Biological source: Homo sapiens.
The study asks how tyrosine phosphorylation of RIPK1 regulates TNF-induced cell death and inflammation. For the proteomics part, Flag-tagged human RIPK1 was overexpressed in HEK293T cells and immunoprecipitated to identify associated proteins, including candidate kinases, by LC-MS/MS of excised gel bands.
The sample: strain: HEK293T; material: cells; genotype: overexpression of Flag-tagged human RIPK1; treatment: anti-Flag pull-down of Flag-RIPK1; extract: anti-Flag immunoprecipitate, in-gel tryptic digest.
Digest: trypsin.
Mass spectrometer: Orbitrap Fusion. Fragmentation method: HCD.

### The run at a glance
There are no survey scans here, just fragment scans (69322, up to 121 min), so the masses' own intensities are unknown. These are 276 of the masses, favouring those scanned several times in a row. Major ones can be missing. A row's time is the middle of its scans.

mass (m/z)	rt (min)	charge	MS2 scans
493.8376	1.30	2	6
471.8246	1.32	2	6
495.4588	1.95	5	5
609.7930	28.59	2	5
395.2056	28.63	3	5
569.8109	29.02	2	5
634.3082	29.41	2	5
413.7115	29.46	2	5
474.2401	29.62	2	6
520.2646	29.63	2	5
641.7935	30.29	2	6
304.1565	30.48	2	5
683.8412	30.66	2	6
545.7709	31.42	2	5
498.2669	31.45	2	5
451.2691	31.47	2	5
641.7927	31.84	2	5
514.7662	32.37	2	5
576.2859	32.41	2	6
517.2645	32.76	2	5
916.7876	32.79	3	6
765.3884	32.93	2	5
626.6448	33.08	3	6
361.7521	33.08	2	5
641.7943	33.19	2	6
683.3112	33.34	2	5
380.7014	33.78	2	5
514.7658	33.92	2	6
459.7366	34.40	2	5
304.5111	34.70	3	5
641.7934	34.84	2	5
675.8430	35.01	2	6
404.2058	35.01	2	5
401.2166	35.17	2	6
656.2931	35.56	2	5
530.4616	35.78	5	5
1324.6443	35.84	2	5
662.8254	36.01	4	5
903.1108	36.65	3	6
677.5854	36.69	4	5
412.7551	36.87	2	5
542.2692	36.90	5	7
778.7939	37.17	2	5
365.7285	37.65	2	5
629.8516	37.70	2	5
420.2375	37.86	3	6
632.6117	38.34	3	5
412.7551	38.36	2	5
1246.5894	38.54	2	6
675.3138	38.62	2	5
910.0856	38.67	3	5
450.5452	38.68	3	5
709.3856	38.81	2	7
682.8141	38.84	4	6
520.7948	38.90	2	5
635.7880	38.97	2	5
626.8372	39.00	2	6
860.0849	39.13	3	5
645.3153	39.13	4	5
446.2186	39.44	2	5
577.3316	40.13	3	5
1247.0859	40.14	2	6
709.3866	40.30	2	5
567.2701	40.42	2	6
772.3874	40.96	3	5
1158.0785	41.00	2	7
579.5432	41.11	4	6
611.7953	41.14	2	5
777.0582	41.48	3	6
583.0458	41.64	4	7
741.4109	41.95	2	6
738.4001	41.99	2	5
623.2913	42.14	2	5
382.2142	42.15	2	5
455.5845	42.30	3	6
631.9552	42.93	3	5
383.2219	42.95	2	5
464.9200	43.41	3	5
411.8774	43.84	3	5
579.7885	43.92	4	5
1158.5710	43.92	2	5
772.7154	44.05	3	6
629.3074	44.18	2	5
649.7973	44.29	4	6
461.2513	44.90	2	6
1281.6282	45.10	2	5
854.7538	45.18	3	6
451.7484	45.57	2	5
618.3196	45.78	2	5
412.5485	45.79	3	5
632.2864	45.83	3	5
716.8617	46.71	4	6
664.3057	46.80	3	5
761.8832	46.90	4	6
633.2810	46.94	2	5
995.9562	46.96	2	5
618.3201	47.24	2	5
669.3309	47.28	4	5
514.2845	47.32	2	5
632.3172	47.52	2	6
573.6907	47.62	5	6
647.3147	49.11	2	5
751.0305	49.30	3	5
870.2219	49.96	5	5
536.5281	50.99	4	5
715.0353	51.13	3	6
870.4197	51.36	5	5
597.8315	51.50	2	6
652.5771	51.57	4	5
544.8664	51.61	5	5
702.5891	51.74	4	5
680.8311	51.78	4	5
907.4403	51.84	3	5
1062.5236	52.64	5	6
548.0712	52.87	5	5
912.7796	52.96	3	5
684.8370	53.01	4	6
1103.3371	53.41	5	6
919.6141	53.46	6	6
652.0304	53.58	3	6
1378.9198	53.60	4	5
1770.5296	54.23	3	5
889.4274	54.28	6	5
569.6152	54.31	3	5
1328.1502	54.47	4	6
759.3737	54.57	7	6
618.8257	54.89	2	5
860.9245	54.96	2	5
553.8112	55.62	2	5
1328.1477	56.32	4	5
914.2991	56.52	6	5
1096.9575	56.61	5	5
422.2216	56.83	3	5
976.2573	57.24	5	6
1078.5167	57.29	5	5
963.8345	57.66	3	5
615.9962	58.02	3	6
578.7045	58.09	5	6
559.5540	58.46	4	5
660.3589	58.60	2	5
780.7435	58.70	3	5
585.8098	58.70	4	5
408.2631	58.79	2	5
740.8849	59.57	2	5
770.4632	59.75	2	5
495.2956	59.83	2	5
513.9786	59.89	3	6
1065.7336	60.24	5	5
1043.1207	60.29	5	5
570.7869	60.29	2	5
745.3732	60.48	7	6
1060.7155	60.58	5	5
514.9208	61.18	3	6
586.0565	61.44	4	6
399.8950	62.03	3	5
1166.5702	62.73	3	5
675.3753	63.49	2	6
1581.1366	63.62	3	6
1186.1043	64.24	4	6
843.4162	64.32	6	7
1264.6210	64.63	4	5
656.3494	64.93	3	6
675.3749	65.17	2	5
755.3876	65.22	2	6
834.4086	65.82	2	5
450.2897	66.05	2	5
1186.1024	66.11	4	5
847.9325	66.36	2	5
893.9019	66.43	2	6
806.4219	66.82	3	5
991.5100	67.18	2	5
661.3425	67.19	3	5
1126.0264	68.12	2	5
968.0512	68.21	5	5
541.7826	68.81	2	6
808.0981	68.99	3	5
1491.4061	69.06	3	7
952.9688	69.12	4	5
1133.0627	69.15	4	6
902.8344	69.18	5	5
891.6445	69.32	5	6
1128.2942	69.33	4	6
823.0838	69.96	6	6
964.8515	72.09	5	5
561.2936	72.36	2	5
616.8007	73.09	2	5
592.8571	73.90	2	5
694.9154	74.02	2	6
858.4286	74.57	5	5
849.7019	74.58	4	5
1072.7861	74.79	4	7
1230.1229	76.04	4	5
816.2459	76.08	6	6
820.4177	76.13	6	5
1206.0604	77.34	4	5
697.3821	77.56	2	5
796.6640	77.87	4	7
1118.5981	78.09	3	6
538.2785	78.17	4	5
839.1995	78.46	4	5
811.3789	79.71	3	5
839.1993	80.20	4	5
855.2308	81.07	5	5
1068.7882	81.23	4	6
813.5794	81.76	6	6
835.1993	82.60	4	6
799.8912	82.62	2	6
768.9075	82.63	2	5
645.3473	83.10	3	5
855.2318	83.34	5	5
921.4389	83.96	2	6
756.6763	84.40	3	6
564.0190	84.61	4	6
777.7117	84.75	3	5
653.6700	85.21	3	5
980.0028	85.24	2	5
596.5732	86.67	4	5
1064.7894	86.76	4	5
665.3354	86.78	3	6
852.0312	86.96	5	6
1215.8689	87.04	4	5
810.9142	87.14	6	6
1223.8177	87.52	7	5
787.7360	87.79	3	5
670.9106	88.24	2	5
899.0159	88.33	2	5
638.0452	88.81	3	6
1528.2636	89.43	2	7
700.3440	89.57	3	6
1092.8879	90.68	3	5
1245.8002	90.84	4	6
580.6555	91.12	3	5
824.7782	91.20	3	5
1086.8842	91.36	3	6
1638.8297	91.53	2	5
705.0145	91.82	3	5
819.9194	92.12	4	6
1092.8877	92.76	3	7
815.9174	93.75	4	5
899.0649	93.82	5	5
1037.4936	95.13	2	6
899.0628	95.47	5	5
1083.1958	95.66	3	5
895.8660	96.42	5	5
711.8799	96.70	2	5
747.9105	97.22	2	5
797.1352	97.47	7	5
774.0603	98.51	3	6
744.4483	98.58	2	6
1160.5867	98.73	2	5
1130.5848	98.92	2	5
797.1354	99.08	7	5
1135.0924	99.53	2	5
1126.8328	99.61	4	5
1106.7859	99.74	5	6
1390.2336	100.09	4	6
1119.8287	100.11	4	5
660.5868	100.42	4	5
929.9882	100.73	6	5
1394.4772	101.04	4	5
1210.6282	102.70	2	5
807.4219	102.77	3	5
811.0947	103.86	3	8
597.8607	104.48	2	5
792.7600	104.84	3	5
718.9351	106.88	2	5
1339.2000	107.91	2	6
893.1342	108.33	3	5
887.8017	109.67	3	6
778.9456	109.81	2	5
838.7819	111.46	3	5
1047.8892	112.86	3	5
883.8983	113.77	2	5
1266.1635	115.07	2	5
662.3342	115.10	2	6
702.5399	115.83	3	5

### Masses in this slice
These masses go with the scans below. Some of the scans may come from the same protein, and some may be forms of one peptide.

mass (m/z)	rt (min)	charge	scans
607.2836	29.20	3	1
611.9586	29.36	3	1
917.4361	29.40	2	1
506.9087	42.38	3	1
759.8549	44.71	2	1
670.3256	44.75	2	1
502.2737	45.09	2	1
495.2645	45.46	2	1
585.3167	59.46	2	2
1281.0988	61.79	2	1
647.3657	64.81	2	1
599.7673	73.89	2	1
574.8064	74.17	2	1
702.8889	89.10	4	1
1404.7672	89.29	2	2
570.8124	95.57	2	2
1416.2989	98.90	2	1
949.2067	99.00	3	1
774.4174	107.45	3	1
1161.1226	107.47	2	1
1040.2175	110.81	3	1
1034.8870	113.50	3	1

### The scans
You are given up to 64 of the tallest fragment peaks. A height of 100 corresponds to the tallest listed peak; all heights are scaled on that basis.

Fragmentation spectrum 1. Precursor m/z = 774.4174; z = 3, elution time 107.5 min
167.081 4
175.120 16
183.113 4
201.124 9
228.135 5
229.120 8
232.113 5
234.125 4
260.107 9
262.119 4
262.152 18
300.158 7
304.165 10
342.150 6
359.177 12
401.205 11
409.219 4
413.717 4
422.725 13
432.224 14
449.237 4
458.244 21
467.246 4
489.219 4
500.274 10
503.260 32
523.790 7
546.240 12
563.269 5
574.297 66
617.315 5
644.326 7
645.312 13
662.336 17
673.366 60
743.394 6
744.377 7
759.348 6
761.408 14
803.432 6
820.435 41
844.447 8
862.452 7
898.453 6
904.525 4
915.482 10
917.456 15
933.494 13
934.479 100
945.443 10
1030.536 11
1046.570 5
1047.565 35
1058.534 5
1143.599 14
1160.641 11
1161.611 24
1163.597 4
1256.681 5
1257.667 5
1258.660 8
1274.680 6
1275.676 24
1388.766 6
Assignments: 175.120 is y1 | 304.165 is y2 | 432.224 is y3 | 503.260 is y4 | 574.297 is y5 | 673.366 is y6 | 820.435 is y7 | 934.479 is y8 | 1047.565 is y9 | 1160.641 is y10 | 1275.676 is y11 | 1388.766 is y12 | 260.107 is b2 | 359.177 is b3 | 563.269 is b5 | 662.336 is b6 | 761.408 is b7 | 862.452 is b8 | 933.494 is b9 | 1046.570 is b10 | 1161.611 is b11 | 1274.680 is b12 | 917.456 is y8-17 | 1030.536 is y9-17 | 1258.660 is y11-17 | 342.150 is b3-17 | 489.219 is b4-17 | 546.240 is b5-17 | 644.326 is b6-18 | 645.312 is b6-17 | 743.394 is b7-18 | 744.377 is b7-17 | 844.447 is b8-18 | 915.482 is b9-18 | 1143.599 is b11-18 | 1256.681 is b12-18 | 1257.667 is b12-17 | 232.113 is a2 | 183.113 is int. VT-18 | 201.124 is int. VT | 228.135 is int. LN | 229.120 is int. ID | 234.125 is int. NF-28 | 262.119 is int. NF | 300.158 is int. AID | 401.205 is int. TAID
Ranked matches: {"QMVFGVVTAIDLLNFVAAQER": "almost certain, 99%"}
Protein: Cystathionine beta-synthase (CBS, P35520)

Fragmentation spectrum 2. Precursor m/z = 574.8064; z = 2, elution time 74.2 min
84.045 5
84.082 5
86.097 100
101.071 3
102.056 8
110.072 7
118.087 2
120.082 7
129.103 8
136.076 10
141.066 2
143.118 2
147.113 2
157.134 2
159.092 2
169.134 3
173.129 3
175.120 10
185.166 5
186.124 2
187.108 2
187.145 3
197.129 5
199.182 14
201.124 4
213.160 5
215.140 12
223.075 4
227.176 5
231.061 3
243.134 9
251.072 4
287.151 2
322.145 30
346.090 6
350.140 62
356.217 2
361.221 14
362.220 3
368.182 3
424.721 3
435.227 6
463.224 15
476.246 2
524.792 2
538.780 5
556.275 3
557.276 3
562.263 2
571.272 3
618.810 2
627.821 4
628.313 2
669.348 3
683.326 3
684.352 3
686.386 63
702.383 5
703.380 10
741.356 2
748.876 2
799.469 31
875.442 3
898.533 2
Assignments: 175.120 is y1 | 361.221 is y3 | 476.246 is y4 | 287.151 is y5^2 | 686.386 is y6 | 799.469 is y7 | 898.533 is y8 | 251.072 is b2 | 350.140 is b3 | 463.224 is b4 | 556.275 is y5-17 | 223.075 is a2 | 322.145 is a3 | 435.227 is a4 | 185.166 is int. VI-28 | 187.108 is int. SV | 199.182 is int. IL-28 | 213.160 is int. VI | 227.176 is int. IL | 86.097 is L/I immonium
Ranked matches: {"C(triox)VVILPDSVR": "highly likely, 85%", "something else": "less likely, 15%"}
Protein: Cystathionine beta-synthase (CBS, P35520)

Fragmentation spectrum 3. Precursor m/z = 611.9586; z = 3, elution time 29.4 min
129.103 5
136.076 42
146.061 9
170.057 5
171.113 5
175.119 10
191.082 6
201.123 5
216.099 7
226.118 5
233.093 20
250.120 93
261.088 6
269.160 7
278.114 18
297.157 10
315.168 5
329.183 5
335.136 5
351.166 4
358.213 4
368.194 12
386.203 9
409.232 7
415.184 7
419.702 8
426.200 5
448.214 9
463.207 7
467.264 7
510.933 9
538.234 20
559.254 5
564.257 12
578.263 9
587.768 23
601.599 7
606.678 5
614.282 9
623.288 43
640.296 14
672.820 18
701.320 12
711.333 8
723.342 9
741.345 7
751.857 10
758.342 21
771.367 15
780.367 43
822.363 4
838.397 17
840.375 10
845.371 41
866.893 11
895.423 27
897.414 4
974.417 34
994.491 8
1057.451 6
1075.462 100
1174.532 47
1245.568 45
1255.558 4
Assignments: 175.119 is y1 | 409.232 is y3 | 741.345 is y6 | 838.397 is y7 | 419.702 is y7^2 | 895.423 is y8 | 448.214 is y8^2 | 994.491 is y9 | 415.184 is b4 | 640.296 is b6 | 711.333 is b7 | 840.375 is b8 | 723.342 is y6-18 | 751.857 is y14-18^2 | 822.363 is b8-18
Ranked matches: {"PSETPQAEVGPTGC(pam)PHR": "more likely than not, 70%", "something else": "less likely, 30%"}
Protein: Cystathionine beta-synthase (CBS, P35520), if the peptide is right

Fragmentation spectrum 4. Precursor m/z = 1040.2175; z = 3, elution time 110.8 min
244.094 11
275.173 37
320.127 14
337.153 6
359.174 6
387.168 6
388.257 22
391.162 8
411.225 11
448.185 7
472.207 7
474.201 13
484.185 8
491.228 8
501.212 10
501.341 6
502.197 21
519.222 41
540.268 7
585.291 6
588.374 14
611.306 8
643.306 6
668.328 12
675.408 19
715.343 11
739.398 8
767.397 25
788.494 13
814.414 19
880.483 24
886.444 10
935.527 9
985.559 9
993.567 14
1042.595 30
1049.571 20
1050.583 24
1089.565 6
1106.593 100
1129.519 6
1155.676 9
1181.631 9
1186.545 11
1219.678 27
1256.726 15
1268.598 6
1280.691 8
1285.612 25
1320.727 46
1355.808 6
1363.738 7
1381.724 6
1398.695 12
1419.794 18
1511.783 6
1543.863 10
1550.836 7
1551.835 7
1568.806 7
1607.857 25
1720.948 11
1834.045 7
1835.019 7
Assignments: 275.173 is y3 | 388.257 is y4 | 501.341 is y5 | 588.374 is y6 | 675.408 is y7 | 788.494 is y8 | 935.527 is y9 | 1049.571 is y10 | 1106.593 is y11 | 1219.678 is y12 | 1320.727 is y13 | 1419.794 is y14 | 1550.836 is y15 | 1607.857 is y16 | 1720.948 is y17 | 320.127 is b3 | 448.185 is b4 | 519.222 is b5 | 715.343 is b7 | 814.414 is b8 | 1129.519 is b11 | 1186.545 is b12 | 1285.612 is b13 | 1398.695 is b14 | 1511.783 is b15 | 1568.806 is b16 | 1042.595 is y11-64 | 1089.565 is y11-17 | 1155.676 is y12-64 | 1256.726 is y13-64 | 1543.863 is y16-64 | 501.212 is b5-18 | 502.197 is b5-17 | 491.228 is a5 | 244.094 is int. DQ | 391.162 is int. FDQ | 411.225 is int. PVVD | 540.268 is int. PVVDE | 611.306 is int. PVVDEA | 1050.583 is y10 13C | 1551.835 is y15 13C
Ranked matches: {"GFDQAPVVDEAGVILGMVTLGNM(ox)LSSLLAGK": "almost certain, 99%"}
Protein: Cystathionine beta-synthase (CBS, P35520)

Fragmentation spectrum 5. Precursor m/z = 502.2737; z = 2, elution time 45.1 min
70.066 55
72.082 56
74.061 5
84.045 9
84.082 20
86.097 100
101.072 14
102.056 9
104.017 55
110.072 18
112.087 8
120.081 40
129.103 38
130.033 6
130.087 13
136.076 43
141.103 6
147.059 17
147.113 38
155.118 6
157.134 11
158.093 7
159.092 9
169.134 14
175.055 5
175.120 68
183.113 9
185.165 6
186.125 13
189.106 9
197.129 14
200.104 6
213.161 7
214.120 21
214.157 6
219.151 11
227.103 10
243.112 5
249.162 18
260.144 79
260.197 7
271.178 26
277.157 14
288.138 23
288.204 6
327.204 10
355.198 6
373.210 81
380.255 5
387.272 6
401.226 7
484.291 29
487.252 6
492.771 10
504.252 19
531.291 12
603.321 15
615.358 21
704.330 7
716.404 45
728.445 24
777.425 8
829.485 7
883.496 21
Assignments: 147.113 is y1 | 373.210 is y3 | 504.252 is y4 | 603.321 is y5 | 716.404 is y6 | 829.485 is y7 | 288.138 is b2 | 401.226 is b3 | 129.103 is y1-18 | 130.087 is y1-17 | 355.198 is y3-18 | 147.059 is a1 | 260.144 is a2 | 185.165 is int. IV-28 | 213.161 is int. IV | 227.103 is int. PE | 70.066 is P immonium | 72.082 is V immonium | 84.045 is E-18 immonium | 84.082 is K-17 immonium | 86.097 is L/I immonium | 102.056 is E immonium
Ranked matches: {"C(pam)IIVMPEK": "highly likely, 90%"}
Protein: Cystathionine beta-synthase (CBS, P35520)

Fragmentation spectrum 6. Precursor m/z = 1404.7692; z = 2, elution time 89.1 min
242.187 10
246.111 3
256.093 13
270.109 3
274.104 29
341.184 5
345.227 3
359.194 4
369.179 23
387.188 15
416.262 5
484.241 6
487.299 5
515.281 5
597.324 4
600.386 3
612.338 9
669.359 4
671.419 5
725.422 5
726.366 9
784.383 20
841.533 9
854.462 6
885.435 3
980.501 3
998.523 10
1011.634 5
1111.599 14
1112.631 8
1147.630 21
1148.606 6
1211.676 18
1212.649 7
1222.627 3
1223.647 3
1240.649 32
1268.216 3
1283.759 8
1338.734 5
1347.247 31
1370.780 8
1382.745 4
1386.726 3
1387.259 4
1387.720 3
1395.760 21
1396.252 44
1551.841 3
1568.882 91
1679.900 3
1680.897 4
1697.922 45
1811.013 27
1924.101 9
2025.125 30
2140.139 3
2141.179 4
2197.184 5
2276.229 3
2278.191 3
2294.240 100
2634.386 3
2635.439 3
Assignments: 345.227 is y3 | 416.262 is y4 | 487.299 is y5 | 600.386 is y6 | 671.419 is y7 | 841.533 is y9 | 1011.634 is y11 | 1283.759 is y14 | 1370.780 is y15 | 1568.882 is y17 | 1697.922 is y18 | 1811.013 is y19 | 1924.101 is y20 | 2025.125 is y21 | 2140.139 is y22 | 2197.184 is y23 | 2294.240 is y24 | 1147.630 is y24^2 | 1211.676 is y25^2 | 1268.216 is y26^2 | 1347.247 is y28^2 | 274.104 is b3 | 387.188 is b4 | 515.281 is b5 | 612.338 is b6 | 669.359 is b7 | 784.383 is b8 | 885.435 is b9 | 998.523 is b10 | 1111.599 is b11 | 1240.649 is b12 | 2634.386 is b28 | 1551.841 is y17-17 | 1679.900 is y18-18 | 1680.897 is y18-17 | 2276.229 is y24-18 | 1338.734 is y28-17^2 | 256.093 is b3-18 | 369.179 is b4-18 | 980.501 is b10-18 | 1222.627 is b12-18 | 1223.647 is b26-18^2 | 246.111 is a3 | 359.194 is a4 | 1212.649 is a12 | 1395.760 is parent-18^2 | 1396.252 is parent-17^2 | 242.187 is int. LK | 270.109 is int. PGD | 484.241 is int. PGDTI | 597.324 is int. PGDTII
Ranked matches: {"DGTLKPGDTIIEPTSGNTGIGLALAAAVR": "almost certain, 99%"}
Protein: Cystathionine beta-synthase (CBS, P35520)

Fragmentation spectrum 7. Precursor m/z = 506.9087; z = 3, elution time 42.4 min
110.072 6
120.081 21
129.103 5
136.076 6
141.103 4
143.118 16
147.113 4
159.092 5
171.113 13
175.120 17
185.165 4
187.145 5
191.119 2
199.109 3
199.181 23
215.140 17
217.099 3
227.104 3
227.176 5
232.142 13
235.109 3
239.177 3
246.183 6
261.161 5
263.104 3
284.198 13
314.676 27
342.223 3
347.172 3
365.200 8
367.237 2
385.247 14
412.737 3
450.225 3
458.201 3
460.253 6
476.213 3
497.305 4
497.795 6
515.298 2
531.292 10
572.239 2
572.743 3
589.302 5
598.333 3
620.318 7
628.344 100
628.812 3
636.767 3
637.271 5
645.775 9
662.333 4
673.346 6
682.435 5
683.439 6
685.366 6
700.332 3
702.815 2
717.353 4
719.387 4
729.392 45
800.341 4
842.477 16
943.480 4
Assignments: 175.120 is y1 | 620.318 is y5 | 719.387 is y6 | 943.480 is y8 | 628.812 is y11^2 | 263.104 is b2 | 235.109 is a2 | 110.072 is H immonium | 120.081 is F immonium | 159.092 is W immonium
Ranked matches: {"FDSPESHVGVAW(diox)R": "less likely, 35%", "something else": "more likely than not, 65%"}
Protein: Cystathionine beta-synthase (CBS, P35520), if the peptide is right

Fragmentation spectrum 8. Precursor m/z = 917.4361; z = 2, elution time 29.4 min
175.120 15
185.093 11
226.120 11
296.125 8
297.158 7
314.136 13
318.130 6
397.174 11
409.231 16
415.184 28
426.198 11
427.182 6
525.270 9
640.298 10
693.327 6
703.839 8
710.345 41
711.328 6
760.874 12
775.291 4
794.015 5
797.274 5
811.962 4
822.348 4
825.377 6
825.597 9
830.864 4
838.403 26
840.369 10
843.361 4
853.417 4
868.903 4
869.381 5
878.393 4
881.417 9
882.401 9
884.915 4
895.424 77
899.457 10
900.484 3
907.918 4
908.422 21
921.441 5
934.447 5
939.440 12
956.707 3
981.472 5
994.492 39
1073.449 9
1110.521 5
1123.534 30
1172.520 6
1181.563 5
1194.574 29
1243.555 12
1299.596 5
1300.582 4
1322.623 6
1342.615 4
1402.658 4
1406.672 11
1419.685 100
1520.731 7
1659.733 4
Assignments: 175.120 is y1 | 409.231 is y3 | 838.403 is y7 | 895.424 is y8 | 994.492 is y9 | 1123.534 is y10 | 1322.623 is y12 | 1419.685 is y13 | 710.345 is y13^2 | 1520.731 is y14 | 760.874 is y14^2 | 825.377 is y15^2 | 868.903 is y16^2 | 185.093 is b2 | 314.136 is b3 | 415.184 is b4 | 640.298 is b6 | 711.328 is b7 | 840.369 is b8 | 939.440 is b9 | 1194.574 is b12 | 1659.733 is b16 | 878.393 is y8-17 | 1402.658 is y13-17 | 296.125 is b3-18 | 397.174 is b4-18 | 693.327 is b7-18 | 921.441 is b9-18 | 908.422 is parent-18^2 | 226.120 is int. PQ | 297.158 is int. PQA | 318.130 is int. SET | 426.198 is int. PQAE | 525.270 is int. PQAEV
Ranked matches: {"PSETPQAEVGPTGC(pam)PHR": "more likely than not, 70%", "something else": "less likely, 30%"}
Protein: Cystathionine beta-synthase (CBS, P35520), if the peptide is right

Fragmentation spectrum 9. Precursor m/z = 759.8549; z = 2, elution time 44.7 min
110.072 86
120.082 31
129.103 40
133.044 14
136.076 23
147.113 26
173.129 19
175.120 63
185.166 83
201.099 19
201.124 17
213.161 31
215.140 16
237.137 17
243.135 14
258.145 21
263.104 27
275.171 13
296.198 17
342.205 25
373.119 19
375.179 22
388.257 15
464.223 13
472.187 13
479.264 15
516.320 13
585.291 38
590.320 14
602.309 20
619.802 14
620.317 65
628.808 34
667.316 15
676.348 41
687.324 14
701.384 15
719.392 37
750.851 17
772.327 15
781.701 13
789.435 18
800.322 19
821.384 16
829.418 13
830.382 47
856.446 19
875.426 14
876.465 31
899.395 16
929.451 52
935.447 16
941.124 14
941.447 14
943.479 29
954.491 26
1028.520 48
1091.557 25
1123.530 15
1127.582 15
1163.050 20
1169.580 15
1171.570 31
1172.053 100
Assignments: 175.120 is y1 | 464.223 is y3 | 620.317 is y5 | 719.392 is y6 | 856.446 is y7 | 943.479 is y8 | 1169.580 is y10 | 585.291 is y10^2 | 628.808 is y11^2 | 263.104 is b2 | 800.322 is b7 | 899.395 is b8 | 375.179 is y2-18 | 619.802 is y11-18^2 | 772.327 is a7 | 750.851 is parent-18^2 | 110.072 is H immonium | 120.082 is F immonium
Ranked matches: {"FDSPESHVGVAW(diox)R": "highly likely, 85%", "something else": "less likely, 15%"}
Protein: Cystathionine beta-synthase (CBS, P35520)

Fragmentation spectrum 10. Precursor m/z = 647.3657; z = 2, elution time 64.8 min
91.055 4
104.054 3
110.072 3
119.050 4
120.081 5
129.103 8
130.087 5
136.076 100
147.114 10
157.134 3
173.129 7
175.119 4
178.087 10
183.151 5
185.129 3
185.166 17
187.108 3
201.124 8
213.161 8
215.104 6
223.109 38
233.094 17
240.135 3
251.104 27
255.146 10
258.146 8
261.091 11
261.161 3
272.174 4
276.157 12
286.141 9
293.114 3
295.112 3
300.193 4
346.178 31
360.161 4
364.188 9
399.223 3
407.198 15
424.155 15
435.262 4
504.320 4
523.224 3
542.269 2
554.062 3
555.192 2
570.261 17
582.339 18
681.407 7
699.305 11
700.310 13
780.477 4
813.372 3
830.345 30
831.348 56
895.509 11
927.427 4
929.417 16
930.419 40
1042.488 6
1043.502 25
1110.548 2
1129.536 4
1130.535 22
Assignments: 175.119 is y1 | 582.339 is y5 | 681.407 is y6 | 780.477 is y7 | 895.509 is y8 | 215.104 is b2 | 286.141 is b3 | 399.223 is b4 | 187.108 is a2 | 258.146 is a3
Ranked matches: {"DVAIDVVPPNVR": "highly likely, 90%"}
Protein: CASP8 and FADD-like apoptosis regulator (CFLAR, O15519)
Apparently also in the isolation window: YSLVMEYMEK (2+), giving 147.114 is y1 | 251.104 is b2 | 276.157 is y2 | 364.188 is b3 | 407.198 is y3 | 570.261 is y4 | 699.305 is y5 | 830.345 is y6 | 929.417 is y7 | 1129.536 is y9

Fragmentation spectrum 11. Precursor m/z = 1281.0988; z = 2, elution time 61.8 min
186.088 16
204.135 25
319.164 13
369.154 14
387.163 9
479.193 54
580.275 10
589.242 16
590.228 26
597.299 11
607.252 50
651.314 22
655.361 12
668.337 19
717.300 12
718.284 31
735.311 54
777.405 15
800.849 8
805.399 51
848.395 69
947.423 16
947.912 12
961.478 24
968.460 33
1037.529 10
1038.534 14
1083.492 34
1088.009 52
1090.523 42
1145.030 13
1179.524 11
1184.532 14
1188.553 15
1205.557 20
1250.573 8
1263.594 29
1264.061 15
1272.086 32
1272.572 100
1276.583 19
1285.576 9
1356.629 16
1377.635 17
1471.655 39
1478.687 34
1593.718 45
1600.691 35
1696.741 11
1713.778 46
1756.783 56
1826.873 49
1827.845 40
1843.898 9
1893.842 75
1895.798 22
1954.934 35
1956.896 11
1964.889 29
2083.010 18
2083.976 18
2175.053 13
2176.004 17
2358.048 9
Assignments: 204.135 is y2 | 319.164 is y3 | 479.193 is y4 | 607.252 is y5 | 735.311 is y6 | 848.395 is y7 | 961.478 is y8 | 1090.523 is y9 | 1205.557 is y10 | 1276.583 is y11 | 1377.635 is y12 | 1478.687 is y13 | 1593.718 is y14 | 1756.783 is y15 | 1893.842 is y16 | 947.423 is y16^2 | 1964.889 is y17 | 1088.009 is y19^2 | 1145.030 is y20^2 | 1188.553 is y21^2 | 186.088 is b2 | 387.163 is b4 | 597.299 is b6 | 668.337 is b7 | 805.399 is b8 | 968.460 is b9 | 1083.492 is b10 | 1184.532 is b11 | 1285.576 is b12 | 1356.629 is b13 | 1471.655 is b14 | 1600.691 is b15 | 800.849 is b15^2 | 1713.778 is b16 | 1826.873 is b17 | 1954.934 is b18 | 2083.010 is b19 | 2358.048 is b21 | 1179.524 is b21^2 | 589.242 is y5-18 | 590.228 is y5-17 | 717.300 is y6-18 | 718.284 is y6-17 | 369.154 is b4-18 | 580.275 is b6-17 | 651.314 is b7-17 | 1696.741 is b16-17 | 777.405 is a8 | 1272.086 is parent-18^2 | 1272.572 is parent-17^2
Ranked matches: {"NASNPLAHYDTTADEILQQC(cam)DGK": "highly likely, 90%"}
Protein: Cystathionine beta-synthase (CBS, P35520)

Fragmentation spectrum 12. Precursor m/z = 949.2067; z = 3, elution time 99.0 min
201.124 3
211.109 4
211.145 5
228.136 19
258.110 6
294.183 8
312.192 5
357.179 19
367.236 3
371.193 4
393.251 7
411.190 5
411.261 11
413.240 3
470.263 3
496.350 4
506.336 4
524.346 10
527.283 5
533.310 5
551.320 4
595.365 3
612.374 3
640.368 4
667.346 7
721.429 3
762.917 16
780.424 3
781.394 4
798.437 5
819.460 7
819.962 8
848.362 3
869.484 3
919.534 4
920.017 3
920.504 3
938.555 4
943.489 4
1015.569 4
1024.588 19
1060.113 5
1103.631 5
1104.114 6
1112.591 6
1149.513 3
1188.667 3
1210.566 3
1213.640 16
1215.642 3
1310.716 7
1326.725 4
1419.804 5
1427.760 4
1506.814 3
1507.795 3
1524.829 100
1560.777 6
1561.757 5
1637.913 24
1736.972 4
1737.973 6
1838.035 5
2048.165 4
Assignments: 938.555 is y8 | 1112.591 is y9 | 1213.640 is y10 | 1326.725 is y11 | 1427.760 is y12 | 1524.829 is y13 | 762.917 is y13^2 | 1637.913 is y14 | 819.460 is y14^2 | 1736.972 is y15 | 1838.035 is y16 | 2048.165 is y18 | 1024.588 is y18^2 | 1060.113 is y19^2 | 1103.631 is y20^2 | 1188.667 is y22^2 | 228.136 is b2 | 357.179 is b3 | 470.263 is b4 | 527.283 is b5 | 640.368 is b6 | 798.437 is b8 | 1506.814 is y13-18 | 1507.795 is y13-17 | 1015.569 is y18-18^2 | 211.109 is b2-17 | 780.424 is b8-18 | 612.374 is a6 | 201.124 is int. LS | 211.145 is int. PL | 258.110 is int. QE | 294.183 is int. PLT-18 | 312.192 is int. PLT | 371.193 is int. QEL | 411.261 is int. PLTV | 413.240 is int. ELGL | 524.346 is int. PLTVL | 819.962 is y14^2 13C | 1737.973 is y15 13C
Ranked matches: {"VQELGLSAPLTVLPTITC(pam)GHTIEILR": "highly likely, 90%"}
Protein: Cystathionine beta-synthase (CBS, P35520)

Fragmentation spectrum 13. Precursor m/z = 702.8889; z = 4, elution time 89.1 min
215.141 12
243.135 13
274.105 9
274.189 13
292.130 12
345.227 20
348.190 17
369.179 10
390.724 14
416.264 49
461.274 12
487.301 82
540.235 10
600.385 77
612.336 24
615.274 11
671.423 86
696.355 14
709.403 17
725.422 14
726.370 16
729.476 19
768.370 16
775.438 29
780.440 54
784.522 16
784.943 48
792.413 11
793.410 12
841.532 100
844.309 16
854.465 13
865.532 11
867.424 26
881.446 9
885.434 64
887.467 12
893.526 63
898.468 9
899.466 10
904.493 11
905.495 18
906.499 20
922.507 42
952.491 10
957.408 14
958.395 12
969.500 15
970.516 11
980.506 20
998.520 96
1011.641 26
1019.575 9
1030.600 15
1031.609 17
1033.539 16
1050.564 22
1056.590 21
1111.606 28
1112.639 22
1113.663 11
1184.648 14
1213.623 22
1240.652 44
The same neutral mass as scan 6, at another charge and at about the same time. Recurring here: that scan's b12, y3, y4, y5, y6, y7, y9 and y11.
Assignments: 274.189 is y2 | 345.227 is y3 | 416.264 is y4 | 487.301 is y5 | 600.385 is y6 | 671.423 is y7 | 841.532 is y9 | 1011.641 is y11 | 784.943 is y17^2 | 274.105 is b3 | 612.336 is b6 | 885.434 is b9 | 998.520 is b10 | 1111.606 is b11 | 1240.652 is b12 | 369.179 is b4-18 | 867.424 is b9-18 | 980.506 is b10-18 | 215.141 is int. TL | 243.135 is int. IE
Ranked matches: {"DGTLKPGDTIIEPTSGNTGIGLALAAAVR": "almost certain, 99%"}
Protein: Cystathionine beta-synthase (CBS, P35520)

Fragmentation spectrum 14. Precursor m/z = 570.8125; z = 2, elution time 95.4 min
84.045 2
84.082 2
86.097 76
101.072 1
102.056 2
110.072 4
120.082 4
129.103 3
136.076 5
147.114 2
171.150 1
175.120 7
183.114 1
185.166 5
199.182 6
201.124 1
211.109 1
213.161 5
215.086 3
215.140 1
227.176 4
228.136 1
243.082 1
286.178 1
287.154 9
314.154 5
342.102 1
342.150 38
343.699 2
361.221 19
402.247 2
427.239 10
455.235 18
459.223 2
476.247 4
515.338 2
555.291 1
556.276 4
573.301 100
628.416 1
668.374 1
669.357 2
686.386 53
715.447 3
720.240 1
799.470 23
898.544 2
Compared with scan 2, this peptide measures about 7.99 Da lighter. The peaks in common include that scan's y1, y3, y4, y5^2, y6, y7 and y8. Shifted by that mass: scan 2's b2 to 243.082, b3 to 342.150, b4 to 455.235.
Assignments: 175.120 is y1 | 361.221 is y3 | 476.247 is y4 | 573.301 is y5 | 287.154 is y5^2 | 686.386 is y6 | 343.699 is y6^2 | 799.470 is y7 | 898.544 is y8 | 243.082 is b2 | 342.150 is b3 | 455.235 is b4 | 459.223 is y4-17 | 555.291 is y5-18 | 556.276 is y5-17 | 668.374 is y6-18 | 669.357 is y6-17 | 215.086 is a2 | 314.154 is a3 | 427.239 is a4 | 185.166 is int. VI-28 | 199.182 is int. IL-28 | 213.161 is int. VI | 227.176 is int. IL | 86.097 is L/I immonium
Ranked matches: {"C(pyrocam)VVILPDSVR": "more likely than not, 75%", "something else": "less likely, 25%"}
Protein: Cystathionine beta-synthase (CBS, P35520), if the peptide is right

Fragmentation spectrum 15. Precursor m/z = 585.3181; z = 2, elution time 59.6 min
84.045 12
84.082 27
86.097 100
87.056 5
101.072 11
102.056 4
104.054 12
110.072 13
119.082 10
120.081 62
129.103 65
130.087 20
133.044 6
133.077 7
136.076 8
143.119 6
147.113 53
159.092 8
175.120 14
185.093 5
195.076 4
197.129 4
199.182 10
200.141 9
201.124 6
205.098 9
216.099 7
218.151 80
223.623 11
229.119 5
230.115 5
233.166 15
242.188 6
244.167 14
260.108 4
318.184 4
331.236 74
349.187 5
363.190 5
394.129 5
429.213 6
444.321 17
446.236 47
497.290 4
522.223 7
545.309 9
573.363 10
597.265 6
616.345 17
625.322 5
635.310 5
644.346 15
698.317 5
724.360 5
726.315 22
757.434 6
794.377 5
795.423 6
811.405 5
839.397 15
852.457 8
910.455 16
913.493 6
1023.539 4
Assignments: 147.113 is y1 | 218.151 is y2 | 331.236 is y3 | 444.321 is y4 | 573.363 is y5 | 724.360 is y6 | 852.457 is y7 | 205.098 is b2 | 318.184 is b3 | 726.315 is b6 | 839.397 is b7 | 129.103 is y1-18 | 130.087 is y1-17 | 200.141 is y2-18 | 201.124 is y2-17 | 698.317 is a6 | 811.405 is a7 | 242.188 is int. LK | 394.129 is int. C(triox)EL | 522.223 is int. LKC(triox)E | 84.045 is E-18 immonium | 84.082 is K-17 immonium | 86.097 is L/I immonium | 102.056 is E immonium | 120.081 is F immonium
Ranked matches: {"FGLKC(triox)ELLAK": "highly likely, 90%"}
Protein: Cystathionine beta-synthase (CBS, P35520)

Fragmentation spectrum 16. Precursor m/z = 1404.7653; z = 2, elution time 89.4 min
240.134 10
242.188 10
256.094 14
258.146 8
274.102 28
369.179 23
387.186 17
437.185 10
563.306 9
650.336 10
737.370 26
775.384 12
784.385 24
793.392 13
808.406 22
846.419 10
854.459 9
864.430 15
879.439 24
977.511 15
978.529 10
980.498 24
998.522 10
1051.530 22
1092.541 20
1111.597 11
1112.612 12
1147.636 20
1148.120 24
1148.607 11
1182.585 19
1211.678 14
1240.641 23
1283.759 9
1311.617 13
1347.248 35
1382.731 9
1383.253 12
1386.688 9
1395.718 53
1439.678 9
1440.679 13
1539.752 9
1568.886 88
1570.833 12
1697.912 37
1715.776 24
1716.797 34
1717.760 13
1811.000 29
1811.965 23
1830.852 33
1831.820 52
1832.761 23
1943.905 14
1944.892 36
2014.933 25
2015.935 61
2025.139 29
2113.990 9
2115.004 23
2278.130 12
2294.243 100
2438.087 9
Same precursor as scan 6 and at about the same time. Shared peaks include that scan's y17, y18, y19, y21, y24, y24^2, y25^2 and y28^2.
Assignments: 1283.759 is y14 | 1568.886 is y17 | 1697.912 is y18 | 1811.000 is y19 | 2025.139 is y21 | 2294.243 is y24 | 1147.636 is y24^2 | 1211.678 is y25^2 | 1347.248 is y28^2 | 274.102 is b3 | 387.186 is b4 | 784.385 is b8 | 998.522 is b10 | 1111.597 is b11 | 1240.641 is b12 | 256.094 is b3-18 | 369.179 is b4-18 | 980.498 is b10-18
Ranked matches: {"DGTLKPGDTIIEPTSGNTGIGLALAAAVR": "highly likely, 90%"}
Protein: Cystathionine beta-synthase (CBS, P35520)
Apparently also in the isolation window: EKLC(cam)YVALDFEQEMATAASSSSLEK (2+), giving 258.146 is b2 | 563.306 is y5 | 650.336 is y6 | 737.370 is y7 | 793.392 is b6 | 808.406 is y8 | 864.430 is b7 | 879.439 is y9 | 977.511 is b8 | 1051.530 is y11 | 1092.541 is b9 | 1311.617 is y13 | 1439.678 is y14 | 1715.776 is y16 | 1943.905 is y18 | 2014.933 is y19 | 2113.990 is y20

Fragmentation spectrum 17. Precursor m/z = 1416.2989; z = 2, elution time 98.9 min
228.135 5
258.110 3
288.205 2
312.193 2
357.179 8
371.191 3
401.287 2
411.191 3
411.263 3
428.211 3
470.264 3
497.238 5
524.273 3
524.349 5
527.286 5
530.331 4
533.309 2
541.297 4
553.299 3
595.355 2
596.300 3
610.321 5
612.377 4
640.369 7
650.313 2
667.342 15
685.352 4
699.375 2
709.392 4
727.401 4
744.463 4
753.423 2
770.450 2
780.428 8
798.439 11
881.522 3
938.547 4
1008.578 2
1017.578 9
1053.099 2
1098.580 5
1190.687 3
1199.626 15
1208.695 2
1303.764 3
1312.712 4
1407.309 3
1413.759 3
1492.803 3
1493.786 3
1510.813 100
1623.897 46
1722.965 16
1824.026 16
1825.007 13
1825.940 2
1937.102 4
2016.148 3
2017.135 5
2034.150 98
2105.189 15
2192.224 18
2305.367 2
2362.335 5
Compared with scan 12, this peptide measures about 14.02 Da lighter. Recurring here: scan 12's b2, b3, b4, b5, b6, b8 and y8. Shifted by that mass: that scan's y9 to 1098.580, y10 to 1199.626, y11 to 1312.712, y12 to 1413.759, y13 to 1510.813.
Assignments: 288.205 is y2 | 401.287 is y3 | 530.331 is y4 | 744.463 is y6 | 881.522 is y7 | 938.547 is y8 | 1098.580 is y9 | 1199.626 is y10 | 1312.712 is y11 | 1413.759 is y12 | 1510.813 is y13 | 1623.897 is y14 | 1722.965 is y15 | 1824.026 is y16 | 1937.102 is y17 | 2034.150 is y18 | 1017.578 is y18^2 | 2105.189 is y19 | 1053.099 is y19^2 | 2192.224 is y20 | 2362.335 is y22 | 228.135 is b2 | 357.179 is b3 | 470.264 is b4 | 527.286 is b5 | 640.369 is b6 | 727.401 is b7 | 798.439 is b8 | 1008.578 is b10 | 1208.695 is b12 | 1492.803 is y13-18 | 1493.786 is y13-17 | 2016.148 is y18-18 | 2017.135 is y18-17 | 709.392 is b7-18 | 780.428 is b8-18 | 1190.687 is b12-18 | 1303.764 is b13-18 | 612.377 is a6 | 258.110 is int. QE | 312.193 is int. PLT | 411.263 is int. PLTV | 524.349 is int. PLTVL
Ranked matches: {"VQELGLSAPLTVLPTITC(cam)GHTIEILR": "almost certain, 99%"}
Protein: Cystathionine beta-synthase (CBS, P35520)

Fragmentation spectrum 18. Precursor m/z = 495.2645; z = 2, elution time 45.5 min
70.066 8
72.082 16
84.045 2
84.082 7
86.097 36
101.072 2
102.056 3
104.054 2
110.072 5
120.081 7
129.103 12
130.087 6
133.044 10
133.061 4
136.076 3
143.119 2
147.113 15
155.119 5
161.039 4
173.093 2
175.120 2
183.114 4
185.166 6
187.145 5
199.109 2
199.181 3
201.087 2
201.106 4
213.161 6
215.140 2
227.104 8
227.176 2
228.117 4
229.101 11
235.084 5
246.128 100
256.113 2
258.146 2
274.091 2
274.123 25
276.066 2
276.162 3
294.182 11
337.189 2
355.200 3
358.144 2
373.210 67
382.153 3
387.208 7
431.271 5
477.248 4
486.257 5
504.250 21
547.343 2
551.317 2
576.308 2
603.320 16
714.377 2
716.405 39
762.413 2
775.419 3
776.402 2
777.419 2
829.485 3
Compared with scan 5, the neutral mass is about 14.02 Da lighter. Recurring here: scan 5's y1, y3, y4, y5, y6 and y7. Shifted by that mass: scan 5's b2 to 274.123, b3 to 387.208.
Assignments: 147.113 is y1 | 373.210 is y3 | 504.250 is y4 | 603.320 is y5 | 716.405 is y6 | 829.485 is y7 | 274.123 is b2 | 387.208 is b3 | 714.377 is b6 | 129.103 is y1-18 | 130.087 is y1-17 | 258.146 is y2-18 | 355.200 is y3-18 | 256.113 is b2-18 | 133.044 is a1 | 246.128 is a2 | 486.257 is parent-18^2 | 185.166 is int. IV-28 | 199.109 is int. PE-28 | 199.181 is int. II-28 | 201.106 is int. MP-28 | 213.161 is int. IV | 227.104 is int. PE | 227.176 is int. II | 229.101 is int. MP | 358.144 is int. MPE | 70.066 is P immonium | 72.082 is V immonium | 84.045 is E-18 immonium | 84.082 is K-17 immonium | 86.097 is L/I immonium | 102.056 is E immonium | 104.054 is M immonium
Ranked matches: {"C(cam)IIVMPEK": "almost certain, 99%"}
Protein: Cystathionine beta-synthase (CBS, P35520)

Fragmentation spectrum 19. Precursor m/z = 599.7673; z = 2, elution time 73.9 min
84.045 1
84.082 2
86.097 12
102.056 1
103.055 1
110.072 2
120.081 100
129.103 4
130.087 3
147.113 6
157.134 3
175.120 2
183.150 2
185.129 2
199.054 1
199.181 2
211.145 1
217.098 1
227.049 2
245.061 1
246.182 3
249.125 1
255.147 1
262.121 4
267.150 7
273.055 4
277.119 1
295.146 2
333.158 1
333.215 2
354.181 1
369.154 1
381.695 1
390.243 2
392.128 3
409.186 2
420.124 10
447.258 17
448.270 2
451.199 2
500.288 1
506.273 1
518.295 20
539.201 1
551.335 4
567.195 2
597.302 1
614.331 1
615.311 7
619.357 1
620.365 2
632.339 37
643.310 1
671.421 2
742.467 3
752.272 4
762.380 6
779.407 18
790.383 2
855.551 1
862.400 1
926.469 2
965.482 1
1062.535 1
Assignments: 147.113 is y1 | 246.182 is y2 | 333.215 is y3 | 447.258 is y5 | 518.295 is y6 | 632.339 is y7 | 779.407 is y8 | 926.469 is y9 | 273.055 is b2 | 420.124 is b3 | 567.195 is b4 | 752.272 is b6 | 129.103 is y1-18 | 130.087 is y1-17 | 500.288 is y6-18 | 614.331 is y7-18 | 615.311 is y7-17 | 762.380 is y8-17 | 381.695 is y8-17^2 | 245.061 is a2 | 392.128 is a3 | 539.201 is a4 | 249.125 is int. EF-28 | 262.121 is int. FN | 267.150 is int. FF-28 | 277.119 is int. EF | 295.146 is int. FF | 333.158 is int. FNA | 409.186 is int. FFN | 84.045 is E-18 immonium | 84.082 is K-17 immonium | 102.056 is E immonium | 120.081 is F immonium
Ranked matches: {"C(pyrocam)EFFNAGGSVK": "more likely than not, 75%", "something else": "less likely, 25%"}
Protein: Cystathionine beta-synthase (CBS, P35520), if the peptide is right

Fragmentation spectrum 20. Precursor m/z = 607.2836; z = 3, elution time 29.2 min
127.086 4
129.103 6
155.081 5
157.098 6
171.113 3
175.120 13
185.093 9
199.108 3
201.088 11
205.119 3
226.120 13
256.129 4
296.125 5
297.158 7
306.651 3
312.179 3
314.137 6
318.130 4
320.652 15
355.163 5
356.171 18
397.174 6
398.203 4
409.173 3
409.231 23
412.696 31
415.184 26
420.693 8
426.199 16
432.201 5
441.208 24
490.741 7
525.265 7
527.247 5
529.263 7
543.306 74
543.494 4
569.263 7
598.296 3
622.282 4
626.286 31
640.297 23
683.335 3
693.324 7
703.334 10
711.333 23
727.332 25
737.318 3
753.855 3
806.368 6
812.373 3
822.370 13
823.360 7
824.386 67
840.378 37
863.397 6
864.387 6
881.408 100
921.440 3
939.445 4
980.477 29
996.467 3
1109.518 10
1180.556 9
Assignments: 175.120 is y1 | 312.179 is y2 | 409.231 is y3 | 205.119 is y3^2 | 569.263 is y4 | 626.286 is y5 | 727.332 is y6 | 824.386 is y7 | 412.696 is y7^2 | 881.408 is y8 | 441.208 is y8^2 | 980.477 is y9 | 490.741 is y9^2 | 1109.518 is y10 | 1180.556 is y11 | 703.334 is y13^2 | 753.855 is y14^2 | 185.093 is b2 | 314.137 is b3 | 415.184 is b4 | 640.297 is b6 | 711.333 is b7 | 840.378 is b8 | 939.445 is b9 | 996.467 is b10 | 355.163 is y6-18^2 | 806.368 is y7-18 | 863.397 is y8-18 | 864.387 is y8-17 | 432.201 is y8-18^2 | 296.125 is b3-18 | 397.174 is b4-18 | 622.282 is b6-18 | 693.324 is b7-18 | 822.370 is b8-18 | 921.440 is b9-18 | 157.098 is a2 | 683.335 is a7 | 127.086 is int. GP-28 | 155.081 is int. GP | 171.113 is int. TP-28 | 199.108 is int. TP | 201.088 is int. AE | 226.120 is int. PQ | 256.129 is int. GPT | 297.158 is int. PQA | 318.130 is int. SET | 398.203 is int. TPQA | 426.199 is int. PQAE | 525.265 is int. PQAEV
Ranked matches: {"PSETPQAEVGPTGC(cam)PHR": "highly likely, 90%"}
Protein: Cystathionine beta-synthase (CBS, P35520)

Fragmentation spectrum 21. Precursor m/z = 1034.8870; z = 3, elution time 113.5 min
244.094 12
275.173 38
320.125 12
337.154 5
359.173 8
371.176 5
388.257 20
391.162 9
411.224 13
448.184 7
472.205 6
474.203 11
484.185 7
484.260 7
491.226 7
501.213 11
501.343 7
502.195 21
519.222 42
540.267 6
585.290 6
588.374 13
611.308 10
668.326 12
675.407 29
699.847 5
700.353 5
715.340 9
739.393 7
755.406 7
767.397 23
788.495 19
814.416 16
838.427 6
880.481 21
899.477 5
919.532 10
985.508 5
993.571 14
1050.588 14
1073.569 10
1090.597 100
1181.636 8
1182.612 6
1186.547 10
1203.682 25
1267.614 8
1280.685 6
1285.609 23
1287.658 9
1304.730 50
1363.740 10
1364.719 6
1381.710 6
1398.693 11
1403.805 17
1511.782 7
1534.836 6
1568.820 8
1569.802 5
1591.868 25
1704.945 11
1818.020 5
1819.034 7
Relative to scan 4, the neutral mass is about 15.99 Da lighter. Recurring here: that scan's b14, b15, y3, y4, y5, y6, y7 and y8. Moved by the same mass: that scan's y9 to 919.532, y11 to 1090.597, y12 to 1203.682, y13 to 1304.730, y14 to 1403.805.
Assignments: 275.173 is y3 | 388.257 is y4 | 501.343 is y5 | 588.374 is y6 | 675.407 is y7 | 788.495 is y8 | 919.532 is y9 | 1090.597 is y11 | 1203.682 is y12 | 1304.730 is y13 | 1403.805 is y14 | 1534.836 is y15 | 1591.868 is y16 | 1704.945 is y17 | 1818.020 is y18 | 320.125 is b3 | 448.184 is b4 | 519.222 is b5 | 715.340 is b7 | 814.416 is b8 | 1186.547 is b12 | 1285.609 is b13 | 1398.693 is b14 | 1511.782 is b15 | 1073.569 is y11-17 | 501.213 is b5-18 | 502.195 is b5-17 | 1267.614 is b13-18 | 491.226 is a5 | 244.094 is int. DQ | 391.162 is int. FDQ | 411.224 is int. PVVD | 540.267 is int. PVVDE | 611.308 is int. PVVDEA | 1819.034 is y18 13C
Ranked matches: {"GFDQAPVVDEAGVILGMVTLGNMLSSLLAGK": "almost certain, 99%"}
Protein: Cystathionine beta-synthase (CBS, P35520)

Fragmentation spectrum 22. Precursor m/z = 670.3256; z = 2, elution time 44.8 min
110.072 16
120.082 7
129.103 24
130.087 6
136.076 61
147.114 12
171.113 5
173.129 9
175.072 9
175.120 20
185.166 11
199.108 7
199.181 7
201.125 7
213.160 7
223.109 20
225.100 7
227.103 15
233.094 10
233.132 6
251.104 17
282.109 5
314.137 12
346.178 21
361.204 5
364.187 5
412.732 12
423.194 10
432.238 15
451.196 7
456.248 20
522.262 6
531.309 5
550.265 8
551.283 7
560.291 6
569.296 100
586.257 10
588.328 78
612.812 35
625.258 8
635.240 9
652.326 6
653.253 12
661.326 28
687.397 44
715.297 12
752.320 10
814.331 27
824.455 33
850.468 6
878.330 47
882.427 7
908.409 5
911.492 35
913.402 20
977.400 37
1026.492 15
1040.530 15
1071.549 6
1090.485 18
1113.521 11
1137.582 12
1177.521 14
Assignments: 175.120 is y1 | 361.204 is y2 | 432.238 is y3 | 531.309 is y4 | 588.328 is y5 | 687.397 is y6 | 824.455 is y7 | 412.732 is y7^2 | 911.492 is y8 | 456.248 is y8^2 | 1040.530 is y9 | 1137.582 is y10 | 569.296 is y10^2 | 612.812 is y11^2 | 653.253 is b6 | 752.320 is b7 | 908.409 is b9 | 560.291 is y10-18^2 | 282.109 is b3-18 | 635.240 is b6-18 | 175.072 is a2 | 625.258 is a6 | 661.326 is parent-18^2 | 171.113 is int. VA | 199.108 is int. PE-28 | 225.100 is int. SH | 227.103 is int. PE | 314.137 is int. SPE | 451.196 is int. PESH | 550.265 is int. PESHV | 110.072 is H immonium
Ranked matches: {"DSPESHVGVAWR": "almost certain, 99%"}
Protein: Cystathionine beta-synthase (CBS, P35520)

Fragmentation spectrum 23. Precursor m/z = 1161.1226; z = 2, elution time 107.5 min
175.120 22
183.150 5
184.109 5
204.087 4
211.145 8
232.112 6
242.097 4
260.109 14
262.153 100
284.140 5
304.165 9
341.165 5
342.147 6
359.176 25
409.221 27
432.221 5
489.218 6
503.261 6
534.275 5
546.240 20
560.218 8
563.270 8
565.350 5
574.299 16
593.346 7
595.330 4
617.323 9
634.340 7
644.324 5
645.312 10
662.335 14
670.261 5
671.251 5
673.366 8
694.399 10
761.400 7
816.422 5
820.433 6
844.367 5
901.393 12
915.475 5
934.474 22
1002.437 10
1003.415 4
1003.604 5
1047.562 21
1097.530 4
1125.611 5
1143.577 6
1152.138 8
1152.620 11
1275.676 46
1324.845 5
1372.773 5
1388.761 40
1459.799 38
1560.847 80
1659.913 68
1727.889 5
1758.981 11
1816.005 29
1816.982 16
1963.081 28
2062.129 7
The same neutral mass as scan 1, in a different charge state and at about the same time. The peaks in common include scan 1's y4, y5, y6, y7, y8, y9, y11 and y12.
Assignments: 175.120 is y1 | 304.165 is y2 | 432.221 is y3 | 503.261 is y4 | 574.299 is y5 | 673.366 is y6 | 820.433 is y7 | 934.474 is y8 | 1047.562 is y9 | 1275.676 is y11 | 1388.761 is y12 | 1459.799 is y13 | 1560.847 is y14 | 1659.913 is y15 | 1758.981 is y16 | 1816.005 is y17 | 1963.081 is y18 | 2062.129 is y19 | 260.109 is b2 | 359.176 is b3 | 563.270 is b5 | 662.335 is b6 | 761.400 is b7 | 242.097 is b2-18 | 341.165 is b3-18 | 342.147 is b3-17 | 489.218 is b4-17 | 546.240 is b5-17 | 644.324 is b6-18 | 645.312 is b6-17 | 915.475 is b9-18 | 232.112 is a2 | 634.340 is a6 | 1152.620 is parent-17^2
Ranked matches: {"QMVFGVVTAIDLLNFVAAQER": "almost certain, 99%"}
Protein: Cystathionine beta-synthase (CBS, P35520)

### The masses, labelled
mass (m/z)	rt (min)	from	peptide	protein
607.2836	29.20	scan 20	PSETPQAEVGPTGC(cam)PHR	CBS
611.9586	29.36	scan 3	PSETPQAEVGPTGC(pam)PHR (uncertain)	CBS, if the peptide is right
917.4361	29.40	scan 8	PSETPQAEVGPTGC(pam)PHR (uncertain)	CBS, if the peptide is right
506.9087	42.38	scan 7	FDSPESHVGVAW(diox)R (only a guess)	CBS, if the peptide is right
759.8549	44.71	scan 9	FDSPESHVGVAW(diox)R	CBS
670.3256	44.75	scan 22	DSPESHVGVAWR	CBS
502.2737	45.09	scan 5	C(pam)IIVMPEK	CBS
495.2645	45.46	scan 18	C(cam)IIVMPEK	CBS
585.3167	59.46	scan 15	FGLKC(triox)ELLAK	CBS
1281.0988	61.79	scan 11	NASNPLAHYDTTADEILQQC(cam)DGK	CBS
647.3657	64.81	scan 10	DVAIDVVPPNVR	CFLAR
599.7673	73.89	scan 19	C(pyrocam)EFFNAGGSVK (uncertain)	CBS, if the peptide is right
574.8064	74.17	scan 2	C(triox)VVILPDSVR	CBS
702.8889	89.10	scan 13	DGTLKPGDTIIEPTSGNTGIGLALAAAVR	CBS
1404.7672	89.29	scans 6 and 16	DGTLKPGDTIIEPTSGNTGIGLALAAAVR	CBS
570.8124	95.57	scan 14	C(pyrocam)VVILPDSVR (uncertain)	CBS, if the peptide is right
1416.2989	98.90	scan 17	VQELGLSAPLTVLPTITC(cam)GHTIEILR	CBS
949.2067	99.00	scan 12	VQELGLSAPLTVLPTITC(pam)GHTIEILR	CBS
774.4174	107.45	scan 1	QMVFGVVTAIDLLNFVAAQER	CBS
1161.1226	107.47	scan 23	QMVFGVVTAIDLLNFVAAQER	CBS
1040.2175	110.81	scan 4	GFDQAPVVDEAGVILGMVTLGNM(ox)LSSLLAGK	CBS
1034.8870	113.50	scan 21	GFDQAPVVDEAGVILGMVTLGNMLSSLLAGK	CBS

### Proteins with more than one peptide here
- Scans 1, 2, 4, 5, 6, 9, 11, 12, 13, 15, 16, 17, 18, 20, 21, 22 and 23: 11 peptides of Cystathionine beta-synthase (CBS, P35520). These scans cover residues 2-18, 99-108, 133-161, 165-172, 197-209, 225-247, 370-379, 414-439, 442-472 and 528-548 of its 551 residues. Scans 3, 7, 8, 14 and 19 may belong here too.